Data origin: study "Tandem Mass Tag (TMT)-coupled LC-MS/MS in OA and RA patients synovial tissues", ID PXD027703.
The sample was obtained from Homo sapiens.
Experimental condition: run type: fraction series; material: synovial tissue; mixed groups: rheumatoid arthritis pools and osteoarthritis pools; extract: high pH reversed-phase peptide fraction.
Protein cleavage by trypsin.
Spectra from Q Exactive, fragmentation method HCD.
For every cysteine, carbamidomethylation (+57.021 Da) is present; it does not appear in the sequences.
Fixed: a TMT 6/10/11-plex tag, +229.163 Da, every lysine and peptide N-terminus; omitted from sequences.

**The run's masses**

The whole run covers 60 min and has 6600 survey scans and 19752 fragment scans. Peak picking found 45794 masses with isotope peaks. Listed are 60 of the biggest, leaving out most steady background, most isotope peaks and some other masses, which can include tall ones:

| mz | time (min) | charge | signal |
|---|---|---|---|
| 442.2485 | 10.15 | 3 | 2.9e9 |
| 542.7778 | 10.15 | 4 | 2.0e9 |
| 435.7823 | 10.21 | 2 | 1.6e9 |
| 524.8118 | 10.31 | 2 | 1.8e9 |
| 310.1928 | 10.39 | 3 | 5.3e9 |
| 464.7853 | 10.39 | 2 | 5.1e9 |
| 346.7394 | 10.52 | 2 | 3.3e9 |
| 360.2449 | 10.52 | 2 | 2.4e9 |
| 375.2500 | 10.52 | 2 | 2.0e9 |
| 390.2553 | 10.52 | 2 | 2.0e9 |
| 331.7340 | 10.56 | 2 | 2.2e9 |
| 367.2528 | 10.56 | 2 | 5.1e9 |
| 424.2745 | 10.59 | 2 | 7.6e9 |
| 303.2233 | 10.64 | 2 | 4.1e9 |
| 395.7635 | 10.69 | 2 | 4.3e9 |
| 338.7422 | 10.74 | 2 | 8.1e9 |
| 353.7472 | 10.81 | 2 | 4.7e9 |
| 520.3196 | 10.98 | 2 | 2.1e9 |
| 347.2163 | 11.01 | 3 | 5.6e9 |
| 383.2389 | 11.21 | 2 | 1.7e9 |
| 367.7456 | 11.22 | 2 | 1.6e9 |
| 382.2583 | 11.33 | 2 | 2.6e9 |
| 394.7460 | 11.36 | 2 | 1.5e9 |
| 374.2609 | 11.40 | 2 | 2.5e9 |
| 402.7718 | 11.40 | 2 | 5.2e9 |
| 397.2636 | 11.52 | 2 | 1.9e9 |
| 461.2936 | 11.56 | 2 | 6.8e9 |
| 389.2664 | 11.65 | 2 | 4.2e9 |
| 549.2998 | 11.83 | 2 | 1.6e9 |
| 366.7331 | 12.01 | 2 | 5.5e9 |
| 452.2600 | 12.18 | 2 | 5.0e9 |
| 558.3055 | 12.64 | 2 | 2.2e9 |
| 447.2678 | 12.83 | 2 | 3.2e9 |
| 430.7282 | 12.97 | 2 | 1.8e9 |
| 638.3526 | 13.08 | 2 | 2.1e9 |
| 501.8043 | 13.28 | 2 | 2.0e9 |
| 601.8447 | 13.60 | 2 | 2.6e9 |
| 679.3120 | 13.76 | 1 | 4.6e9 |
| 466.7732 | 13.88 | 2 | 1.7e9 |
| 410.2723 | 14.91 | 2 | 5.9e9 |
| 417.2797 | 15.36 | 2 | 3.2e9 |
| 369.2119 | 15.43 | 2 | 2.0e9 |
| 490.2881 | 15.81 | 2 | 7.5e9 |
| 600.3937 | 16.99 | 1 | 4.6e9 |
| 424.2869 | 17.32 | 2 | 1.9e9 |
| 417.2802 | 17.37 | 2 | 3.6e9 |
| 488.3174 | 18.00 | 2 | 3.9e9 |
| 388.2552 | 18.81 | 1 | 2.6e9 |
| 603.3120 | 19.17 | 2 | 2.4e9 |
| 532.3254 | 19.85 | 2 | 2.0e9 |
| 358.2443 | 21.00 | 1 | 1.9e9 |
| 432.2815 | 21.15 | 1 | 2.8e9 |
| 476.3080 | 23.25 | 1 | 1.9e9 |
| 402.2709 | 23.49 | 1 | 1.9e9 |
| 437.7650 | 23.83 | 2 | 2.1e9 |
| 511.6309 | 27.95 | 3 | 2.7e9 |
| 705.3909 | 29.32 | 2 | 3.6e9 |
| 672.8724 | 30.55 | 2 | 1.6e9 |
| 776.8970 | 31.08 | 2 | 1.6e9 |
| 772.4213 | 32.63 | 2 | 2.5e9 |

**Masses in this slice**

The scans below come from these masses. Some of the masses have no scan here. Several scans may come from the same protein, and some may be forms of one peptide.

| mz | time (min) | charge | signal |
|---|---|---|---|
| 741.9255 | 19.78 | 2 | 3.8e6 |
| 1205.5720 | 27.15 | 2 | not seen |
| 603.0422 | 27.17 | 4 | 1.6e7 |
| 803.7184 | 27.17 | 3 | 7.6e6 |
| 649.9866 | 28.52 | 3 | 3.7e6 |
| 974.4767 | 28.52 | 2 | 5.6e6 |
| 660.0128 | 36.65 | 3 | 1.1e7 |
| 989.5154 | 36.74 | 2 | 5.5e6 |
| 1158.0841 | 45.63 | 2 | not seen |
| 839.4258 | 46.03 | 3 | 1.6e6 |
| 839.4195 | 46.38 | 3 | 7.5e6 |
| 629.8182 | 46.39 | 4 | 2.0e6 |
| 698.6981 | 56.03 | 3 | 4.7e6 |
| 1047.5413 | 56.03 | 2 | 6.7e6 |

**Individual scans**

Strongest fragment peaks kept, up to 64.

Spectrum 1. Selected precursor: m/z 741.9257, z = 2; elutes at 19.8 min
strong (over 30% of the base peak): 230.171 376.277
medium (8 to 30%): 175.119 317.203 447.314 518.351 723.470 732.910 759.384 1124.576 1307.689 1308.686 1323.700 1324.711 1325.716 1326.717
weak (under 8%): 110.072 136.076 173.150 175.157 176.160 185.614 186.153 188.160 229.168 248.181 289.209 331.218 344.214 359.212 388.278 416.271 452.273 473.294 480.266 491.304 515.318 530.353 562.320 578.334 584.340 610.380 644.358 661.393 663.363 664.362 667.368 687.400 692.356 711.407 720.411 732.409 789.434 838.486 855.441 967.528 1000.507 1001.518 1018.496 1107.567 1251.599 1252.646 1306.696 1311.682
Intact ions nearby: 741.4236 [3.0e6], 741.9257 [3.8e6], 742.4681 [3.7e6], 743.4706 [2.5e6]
Rank 1: no confident match

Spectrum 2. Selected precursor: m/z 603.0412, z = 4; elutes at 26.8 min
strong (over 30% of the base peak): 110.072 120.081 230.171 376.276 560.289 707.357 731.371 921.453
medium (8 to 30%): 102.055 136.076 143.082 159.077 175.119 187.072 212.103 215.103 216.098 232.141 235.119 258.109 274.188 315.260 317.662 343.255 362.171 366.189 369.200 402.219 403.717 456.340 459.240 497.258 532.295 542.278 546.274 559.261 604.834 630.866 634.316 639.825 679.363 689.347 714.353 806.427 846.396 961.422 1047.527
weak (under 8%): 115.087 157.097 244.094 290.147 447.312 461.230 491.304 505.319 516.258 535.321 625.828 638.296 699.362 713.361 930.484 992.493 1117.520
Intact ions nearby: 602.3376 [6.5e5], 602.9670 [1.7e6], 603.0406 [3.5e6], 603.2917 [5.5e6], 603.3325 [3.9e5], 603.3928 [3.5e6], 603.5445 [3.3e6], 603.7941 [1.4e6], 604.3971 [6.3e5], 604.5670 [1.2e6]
Rank 1: GDGTFVDAAASAGVDDPHQHGR [99%]
Source protein: Cartilage acidic protein 1 (CRTAC1, Q9NQ79)
Fragment annotation: 175.119 y1 | 232.141 y2 | 369.200 y3 | 497.258 y4 | 634.316 y5 | 317.662 y5 2+ | 731.371 y6 | 366.189 y6 2+ | 846.396 y7 | 961.422 y8 | 1117.520 y10 | 559.261 y10 2+ | 638.296 y12 2+ | 402.219 b2 | 459.240 b3 | 560.289 b4 | 707.357 b5 | 806.427 b6 | 921.453 b7 | 992.493 b8 | 542.278 b4-H2O | 689.347 b5-H2O | 532.295 a4 | 679.363 a5 | 115.087 internal AA-CO | 143.082 internal AA | 157.097 internal GV | 159.077 internal GT | 187.072 internal DA | 215.103 internal VD | 216.098 internal SAG | 235.119 internal PH | 258.109 internal DAA | 362.171 internal FVD | 110.072 imm. H | 120.081 imm. F | 230.171 cleaved tag

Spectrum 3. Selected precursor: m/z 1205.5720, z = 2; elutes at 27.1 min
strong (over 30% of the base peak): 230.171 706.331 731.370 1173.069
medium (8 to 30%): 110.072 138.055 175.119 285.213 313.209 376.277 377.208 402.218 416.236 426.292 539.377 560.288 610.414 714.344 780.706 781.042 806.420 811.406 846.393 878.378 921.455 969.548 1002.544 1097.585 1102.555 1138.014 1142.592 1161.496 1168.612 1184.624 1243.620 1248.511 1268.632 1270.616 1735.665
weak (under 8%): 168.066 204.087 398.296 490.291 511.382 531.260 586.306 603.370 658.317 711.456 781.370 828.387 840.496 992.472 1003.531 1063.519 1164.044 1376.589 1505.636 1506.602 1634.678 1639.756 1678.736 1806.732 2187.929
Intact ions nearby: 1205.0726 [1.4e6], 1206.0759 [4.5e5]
Rank 1: GDGTFVDAAASAGVDDPHQHGR isolated at M+1 [90%]
Source protein: Cartilage acidic protein 1 (CRTAC1, Q9NQ79)
Fragment annotation: 175.119 y1 | 731.370 y6 | 846.393 y7 | 402.218 b2 | 560.288 b4 | 806.420 b6 | 921.455 b7 | 992.472 b8 | 1063.519 b9 | 714.344 y6-NH3 | 828.387 y7-H2O | 110.072 imm. H | 230.171 cleaved tag

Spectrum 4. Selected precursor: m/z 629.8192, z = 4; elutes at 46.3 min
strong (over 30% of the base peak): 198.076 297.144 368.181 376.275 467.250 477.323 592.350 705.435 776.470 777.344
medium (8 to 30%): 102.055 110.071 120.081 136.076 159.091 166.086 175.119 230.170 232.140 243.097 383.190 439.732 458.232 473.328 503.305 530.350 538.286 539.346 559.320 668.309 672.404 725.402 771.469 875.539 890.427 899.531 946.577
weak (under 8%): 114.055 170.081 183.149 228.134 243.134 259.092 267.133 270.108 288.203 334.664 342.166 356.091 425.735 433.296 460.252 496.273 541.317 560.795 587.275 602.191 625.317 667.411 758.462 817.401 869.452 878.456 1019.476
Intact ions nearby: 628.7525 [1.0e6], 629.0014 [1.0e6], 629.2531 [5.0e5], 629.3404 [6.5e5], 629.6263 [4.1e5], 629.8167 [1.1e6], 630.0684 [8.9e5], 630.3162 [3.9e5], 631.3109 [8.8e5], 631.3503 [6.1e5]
Rank 1: EHGDPLIEELNPGDALEPEGR [90%]
Source protein: Cartilage acidic protein 1 (CRTAC1, Q9NQ79)
Fragment annotation: 175.119 y1 | 232.140 y2 | 458.232 y4 | 587.275 y5 | 496.273 b2 | 334.664 b4 2+ | 383.190 b5 2+ | 878.456 b6 | 439.732 b6 2+ | 560.795 b8 2+ | 625.317 b9 2+ | 102.055 imm. E | 110.071 imm. H | 230.170 cleaved tag

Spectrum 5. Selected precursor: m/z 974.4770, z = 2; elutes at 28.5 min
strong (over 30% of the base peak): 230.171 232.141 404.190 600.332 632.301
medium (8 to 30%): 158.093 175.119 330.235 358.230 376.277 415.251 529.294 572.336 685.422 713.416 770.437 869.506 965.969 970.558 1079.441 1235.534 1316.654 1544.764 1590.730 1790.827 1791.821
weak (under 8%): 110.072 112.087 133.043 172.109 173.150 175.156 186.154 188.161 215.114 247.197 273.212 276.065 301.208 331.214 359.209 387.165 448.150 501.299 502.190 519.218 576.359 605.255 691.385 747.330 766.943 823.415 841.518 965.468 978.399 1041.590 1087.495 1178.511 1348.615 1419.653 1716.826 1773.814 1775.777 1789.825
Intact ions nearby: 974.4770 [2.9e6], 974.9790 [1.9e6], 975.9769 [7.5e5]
Rank 1: QGNAIGVTACDIDGDGR [99%]
Source protein: Cartilage acidic protein 1 (CRTAC1, Q9NQ79)
Fragment annotation: 175.119 y1 | 232.141 y2 | 404.190 y4 | 519.218 y5 | 632.301 y6 | 747.330 y7 | 978.399 y9 | 1079.441 y10 | 1178.511 y11 | 1235.534 y12 | 1348.615 y13 | 1419.653 y14 | 1590.730 y16 | 358.230 b1 | 415.251 b2 | 529.294 b3 | 600.332 b4 | 713.416 b5 | 770.437 b6 | 869.506 b7 | 970.558 b8 | 1041.590 b9 | 1316.654 b11 | 1544.764 b13 | 1716.826 b15 | 1773.814 b16 | 158.093 y1-NH3 | 215.114 y2-NH3 | 387.165 y4-NH3 | 502.190 y5-NH3 | 330.235 a1 | 501.299 a3 | 572.336 a4 | 685.422 a5 | 965.468 prec-H2O 2+ | 965.969 prec-NH3 2+ | 276.065 internal CD | 448.150 internal TACD | 112.087 imm. R-NH3 | 133.043 imm. C(cam) | 230.171 cleaved tag

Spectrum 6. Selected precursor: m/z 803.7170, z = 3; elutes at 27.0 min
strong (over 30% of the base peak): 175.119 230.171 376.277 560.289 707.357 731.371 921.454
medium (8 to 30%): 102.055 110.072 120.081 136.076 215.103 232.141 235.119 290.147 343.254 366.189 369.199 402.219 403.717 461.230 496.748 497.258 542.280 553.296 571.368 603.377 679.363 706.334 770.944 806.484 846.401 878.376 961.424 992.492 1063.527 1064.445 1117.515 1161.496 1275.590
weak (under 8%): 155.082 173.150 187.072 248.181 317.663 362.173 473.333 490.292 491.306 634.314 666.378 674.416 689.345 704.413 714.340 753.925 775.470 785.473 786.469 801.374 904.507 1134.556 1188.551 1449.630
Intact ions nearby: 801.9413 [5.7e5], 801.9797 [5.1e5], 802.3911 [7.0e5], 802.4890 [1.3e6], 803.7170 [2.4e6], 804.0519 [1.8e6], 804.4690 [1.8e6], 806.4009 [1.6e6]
The same neutral mass as scan 2, at another charge and at about the same time. The peaks in common include scan 2's y4, y5, y5 2+, y6, y6 2+, y7, y8 and y10.
Rank 1: GDGTFVDAAASAGVDDPHQHGR [99%]
Source protein: Cartilage acidic protein 1 (CRTAC1, Q9NQ79)
Fragment annotation: 175.119 y1 | 232.141 y2 | 369.199 y3 | 497.258 y4 | 634.314 y5 | 317.663 y5 2+ | 731.371 y6 | 366.189 y6 2+ | 846.401 y7 | 961.424 y8 | 1117.515 y10 | 1188.551 y11 | 1275.590 y12 | 402.219 b2 | 560.289 b4 | 707.357 b5 | 921.454 b7 | 992.492 b8 | 1063.527 b9 | 1134.556 b10 | 714.340 y6-NH3 | 542.280 b4-H2O | 689.345 b5-H2O | 679.363 a5 | 187.072 internal DA | 215.103 internal VD | 235.119 internal PH | 362.173 internal FVD | 110.072 imm. H | 120.081 imm. F | 230.171 cleaved tag

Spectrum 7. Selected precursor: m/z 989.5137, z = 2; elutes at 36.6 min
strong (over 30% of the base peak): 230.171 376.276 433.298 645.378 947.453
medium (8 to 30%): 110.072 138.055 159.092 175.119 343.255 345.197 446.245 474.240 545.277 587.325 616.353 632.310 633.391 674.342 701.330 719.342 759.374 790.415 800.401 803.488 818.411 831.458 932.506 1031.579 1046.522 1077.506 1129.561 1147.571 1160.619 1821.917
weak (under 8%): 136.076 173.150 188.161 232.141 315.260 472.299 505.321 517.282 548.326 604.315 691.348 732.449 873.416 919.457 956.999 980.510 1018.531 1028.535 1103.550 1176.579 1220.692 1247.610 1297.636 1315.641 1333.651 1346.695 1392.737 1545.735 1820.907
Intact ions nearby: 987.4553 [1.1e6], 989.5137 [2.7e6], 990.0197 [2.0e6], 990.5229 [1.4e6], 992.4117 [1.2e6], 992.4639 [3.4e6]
Rank 1: DEASSVEVTWPDGK [99%]
Source protein: Cartilage acidic protein 1 (CRTAC1, Q9NQ79)
Fragment annotation: 376.276 y1 | 433.298 y2 | 548.326 y3 | 645.378 y4 | 831.458 y5 | 932.506 y6 | 1031.579 y7 | 1160.619 y8 | 345.197 b1 | 474.240 b2 | 545.277 b3 | 632.310 b4 | 719.342 b5 | 818.411 b6 | 947.453 b7 | 1046.522 b8 | 1147.571 b9 | 1333.651 b10 | 1545.735 b12 | 701.330 b5-H2O | 800.401 b6-H2O | 1129.561 b9-H2O | 1315.641 b10-H2O | 446.245 a2 | 517.282 a3 | 604.315 a4 | 691.348 a5 | 790.415 a6 | 919.457 a7 | 1018.531 a8 | 980.510 prec-H2O 2+ | 159.092 imm. W | 230.171 cleaved tag

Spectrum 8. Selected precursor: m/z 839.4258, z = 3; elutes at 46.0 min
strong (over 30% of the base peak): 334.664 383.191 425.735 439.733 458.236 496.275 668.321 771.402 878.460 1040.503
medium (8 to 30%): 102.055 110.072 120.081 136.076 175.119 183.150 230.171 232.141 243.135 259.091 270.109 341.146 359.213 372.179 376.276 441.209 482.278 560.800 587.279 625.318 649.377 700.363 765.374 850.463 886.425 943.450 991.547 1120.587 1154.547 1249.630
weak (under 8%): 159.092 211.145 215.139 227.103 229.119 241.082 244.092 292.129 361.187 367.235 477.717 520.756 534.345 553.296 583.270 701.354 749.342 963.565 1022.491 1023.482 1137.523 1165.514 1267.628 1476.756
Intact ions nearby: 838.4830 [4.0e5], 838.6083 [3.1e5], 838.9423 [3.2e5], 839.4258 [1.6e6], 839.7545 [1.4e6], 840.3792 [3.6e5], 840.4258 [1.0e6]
The same neutral mass as scan 4, at another charge and at about the same time. Shared peaks include scan 4's b6, b6 2+, b8 2+, b9 2+, y1, y2, y4 and y5.
Rank 1: EHGDPLIEELNPGDALEPEGR [99%]
Source protein: Cartilage acidic protein 1 (CRTAC1, Q9NQ79)
Fragment annotation: 175.119 y1 | 232.141 y2 | 361.187 y3 | 458.236 y4 | 587.279 y5 | 700.363 y6 | 771.402 y7 | 886.425 y8 | 943.450 y9 | 1040.503 y10 | 520.756 y10 2+ | 1154.547 y11 | 1267.628 y12 | 359.213 b1 | 496.275 b2 | 553.296 b3 | 668.321 b4 | 334.664 b4 2+ | 765.374 b5 | 383.191 b5 2+ | 878.460 b6 | 439.733 b6 2+ | 991.547 b7 | 1120.587 b8 | 560.800 b8 2+ | 1249.630 b9 | 625.318 b9 2+ | 1476.756 b11 | 441.209 y4-NH3 | 1022.491 y10-H2O | 1023.482 y10-NH3 | 1137.523 y11-NH3 | 850.463 a6 | 183.150 internal PL-CO | 211.145 internal PL | 215.139 internal IE-CO | 227.103 internal EP | 241.082 internal EE-H2O | 243.135 internal IE | 244.092 internal GDA | 259.091 internal EE | 270.109 internal GDP | 341.146 internal PGDA | 372.179 internal IEE | 583.270 internal PGDALE | 102.055 imm. E | 110.072 imm. H | 230.171 cleaved tag

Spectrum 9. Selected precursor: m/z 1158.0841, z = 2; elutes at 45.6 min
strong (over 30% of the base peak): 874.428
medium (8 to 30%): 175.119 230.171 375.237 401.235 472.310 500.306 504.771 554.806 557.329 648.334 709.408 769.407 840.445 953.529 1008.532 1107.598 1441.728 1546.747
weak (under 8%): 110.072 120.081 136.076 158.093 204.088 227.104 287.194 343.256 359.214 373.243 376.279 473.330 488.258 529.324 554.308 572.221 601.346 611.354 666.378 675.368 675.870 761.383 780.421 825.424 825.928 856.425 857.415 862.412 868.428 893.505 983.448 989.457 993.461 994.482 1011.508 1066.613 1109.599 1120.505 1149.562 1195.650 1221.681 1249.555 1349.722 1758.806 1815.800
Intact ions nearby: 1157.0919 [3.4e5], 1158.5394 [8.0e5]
Rank 1: GNVGPDALIEMDPEASDLSR [90%]
Source protein: Cartilage acidic protein 1 (CRTAC1, Q9NQ79)
Fragment annotation: 175.119 y1 | 375.237 y3 | 648.334 y6 | 874.428 y8 | 989.457 y9 | 1120.505 y10 | 1249.555 y11 | 1546.747 y14 | 287.194 b1 | 401.235 b2 | 500.306 b3 | 557.329 b4 | 769.407 b6 | 840.445 b7 | 953.529 b8 | 1066.613 b9 | 1195.650 b10 | 1441.728 b12 | 158.093 y1-NH3 | 856.425 y8-H2O | 373.243 a2 | 472.310 a3 | 1149.562 prec-NH3 2+ | 227.104 internal PE | 230.171 cleaved tag

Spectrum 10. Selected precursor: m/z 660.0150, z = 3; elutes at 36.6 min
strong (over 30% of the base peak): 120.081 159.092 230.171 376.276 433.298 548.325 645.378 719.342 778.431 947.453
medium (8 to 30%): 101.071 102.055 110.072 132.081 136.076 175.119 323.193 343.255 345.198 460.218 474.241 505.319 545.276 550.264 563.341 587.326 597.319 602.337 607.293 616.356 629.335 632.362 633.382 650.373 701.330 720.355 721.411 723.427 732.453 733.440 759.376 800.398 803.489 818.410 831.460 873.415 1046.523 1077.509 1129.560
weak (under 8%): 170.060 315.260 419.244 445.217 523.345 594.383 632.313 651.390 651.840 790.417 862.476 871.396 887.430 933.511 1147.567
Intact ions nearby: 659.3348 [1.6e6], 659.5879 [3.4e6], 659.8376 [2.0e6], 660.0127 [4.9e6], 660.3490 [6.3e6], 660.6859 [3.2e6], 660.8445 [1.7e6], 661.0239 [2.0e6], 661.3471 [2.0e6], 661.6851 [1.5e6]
The same neutral mass as scan 7, in a different charge state and at about the same time. The peaks in common include scan 7's b7, b8, b9, y1, y2, y3, y4 and y5.
Rank 1: DEASSVEVTWPDGK [99%]
Source protein: Cartilage acidic protein 1 (CRTAC1, Q9NQ79)
Fragment annotation: 376.276 y1 | 433.298 y2 | 548.325 y3 | 645.378 y4 | 323.193 y4 2+ | 831.460 y5 | 345.198 b1 | 474.241 b2 | 545.276 b3 | 632.313 b4 | 719.342 b5 | 818.410 b6 | 947.453 b7 | 1046.523 b8 | 1147.567 b9 | 701.330 b5-H2O | 800.398 b6-H2O | 1129.560 b9-H2O | 790.417 a6 | 102.055 imm. E | 159.092 imm. W | 230.171 cleaved tag

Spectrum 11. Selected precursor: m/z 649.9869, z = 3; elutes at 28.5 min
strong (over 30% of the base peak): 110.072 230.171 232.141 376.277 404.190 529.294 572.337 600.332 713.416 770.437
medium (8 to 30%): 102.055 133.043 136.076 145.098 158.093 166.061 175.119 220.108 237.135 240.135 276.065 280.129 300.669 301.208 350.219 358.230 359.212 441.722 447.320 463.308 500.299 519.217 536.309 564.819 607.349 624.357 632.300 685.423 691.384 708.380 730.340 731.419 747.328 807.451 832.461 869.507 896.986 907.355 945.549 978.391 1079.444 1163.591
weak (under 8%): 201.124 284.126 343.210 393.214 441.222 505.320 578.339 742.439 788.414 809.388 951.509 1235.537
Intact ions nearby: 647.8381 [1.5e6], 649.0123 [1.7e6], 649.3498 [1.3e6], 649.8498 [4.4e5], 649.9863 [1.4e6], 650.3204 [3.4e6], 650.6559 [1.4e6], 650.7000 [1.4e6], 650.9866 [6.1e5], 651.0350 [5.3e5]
The same neutral mass as scan 5, in a different charge state and at about the same time. Shared peaks include scan 5's y2, y4, y5, y6, y7, y9, y10 and y12.
Rank 1: QGNAIGVTACDIDGDGR [99%]
Source protein: Cartilage acidic protein 1 (CRTAC1, Q9NQ79)
Fragment annotation: 175.119 y1 | 232.141 y2 | 404.190 y4 | 519.217 y5 | 632.300 y6 | 747.328 y7 | 907.355 y8 | 978.391 y9 | 1079.444 y10 | 1235.537 y12 | 358.230 b1 | 529.294 b3 | 600.332 b4 | 713.416 b5 | 770.437 b6 | 869.507 b7 | 158.093 y1-NH3 | 572.337 a4 | 685.423 a5 | 742.439 a6 | 201.124 internal VT | 276.065 internal CD | 133.043 imm. C(cam) | 230.171 cleaved tag

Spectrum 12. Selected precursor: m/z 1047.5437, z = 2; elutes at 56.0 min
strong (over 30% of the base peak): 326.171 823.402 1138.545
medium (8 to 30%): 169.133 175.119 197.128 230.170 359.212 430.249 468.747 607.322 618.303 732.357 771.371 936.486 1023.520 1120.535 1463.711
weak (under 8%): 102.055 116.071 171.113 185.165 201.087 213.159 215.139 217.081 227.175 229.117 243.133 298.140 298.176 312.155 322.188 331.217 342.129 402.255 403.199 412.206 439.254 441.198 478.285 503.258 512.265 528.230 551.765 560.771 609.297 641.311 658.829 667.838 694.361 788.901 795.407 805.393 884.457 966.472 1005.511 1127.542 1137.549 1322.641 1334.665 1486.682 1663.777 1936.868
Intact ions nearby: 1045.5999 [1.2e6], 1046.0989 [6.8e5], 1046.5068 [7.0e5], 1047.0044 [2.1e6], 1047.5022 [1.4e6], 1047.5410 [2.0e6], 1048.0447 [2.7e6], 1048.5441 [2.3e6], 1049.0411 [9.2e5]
Rank 1: TFESELSDPVELLVAES [99%]
Source protein: Alpha-1B-glycoprotein (A1BG, P04217)
Fragment annotation: 331.217 b1 | 478.285 b2 | 607.322 b3 | 694.361 b4 | 823.402 b5 | 936.486 b6 | 1023.520 b7 | 1138.545 b8 | 1334.665 b10 | 1463.711 b11 | 217.081 y2-H2O | 805.393 b5-H2O | 1005.511 b7-H2O | 1120.535 b8-H2O | 795.407 a5 | 169.133 internal PV-CO | 171.113 internal VA | 185.165 internal LV-CO | 197.128 internal PV | 201.087 internal AE | 213.159 internal LV | 215.139 internal EL-CO | 227.175 internal LL | 229.117 internal VE | 243.133 internal EL | 312.155 internal DPV | 326.171 internal PVE | 439.254 internal PVEL | 441.198 internal DPVE | 102.055 imm. E | 230.170 cleaved tag

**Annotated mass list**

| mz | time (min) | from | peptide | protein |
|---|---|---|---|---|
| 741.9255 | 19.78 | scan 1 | unknown | - |
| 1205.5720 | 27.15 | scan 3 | GDGTFVDAAASAGVDDPHQHGR isolated at M+1 | CRTAC1 |
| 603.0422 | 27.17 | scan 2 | GDGTFVDAAASAGVDDPHQHGR | CRTAC1 |
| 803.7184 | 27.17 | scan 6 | GDGTFVDAAASAGVDDPHQHGR | CRTAC1 |
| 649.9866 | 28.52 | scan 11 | QGNAIGVTACDIDGDGR | CRTAC1 |
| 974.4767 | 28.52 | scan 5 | QGNAIGVTACDIDGDGR | CRTAC1 |
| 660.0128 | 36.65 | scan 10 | DEASSVEVTWPDGK | CRTAC1 |
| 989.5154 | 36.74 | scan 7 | DEASSVEVTWPDGK | CRTAC1 |
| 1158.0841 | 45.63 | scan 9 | GNVGPDALIEMDPEASDLSR | CRTAC1 |
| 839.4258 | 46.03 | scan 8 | EHGDPLIEELNPGDALEPEGR | CRTAC1 |
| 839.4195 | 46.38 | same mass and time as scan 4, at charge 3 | EHGDPLIEELNPGDALEPEGR | CRTAC1 |
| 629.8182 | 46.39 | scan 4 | EHGDPLIEELNPGDALEPEGR | CRTAC1 |
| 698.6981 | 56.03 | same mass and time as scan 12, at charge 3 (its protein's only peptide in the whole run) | TFESELSDPVELLVAES | A1BG (rests on one peptide) |
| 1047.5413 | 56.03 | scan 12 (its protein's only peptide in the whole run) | TFESELSDPVELLVAES | A1BG (rests on one peptide) |

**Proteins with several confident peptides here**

- Scans 2, 3, 4, 5, 6, 7, 8, 9, 10 and 11: 5 peptides of Cartilage acidic protein 1 (CRTAC1, Q9NQ79). These scans cover residues 111-127, 201-220, 272-293, 383-403 and 498-511 of its 661 residues.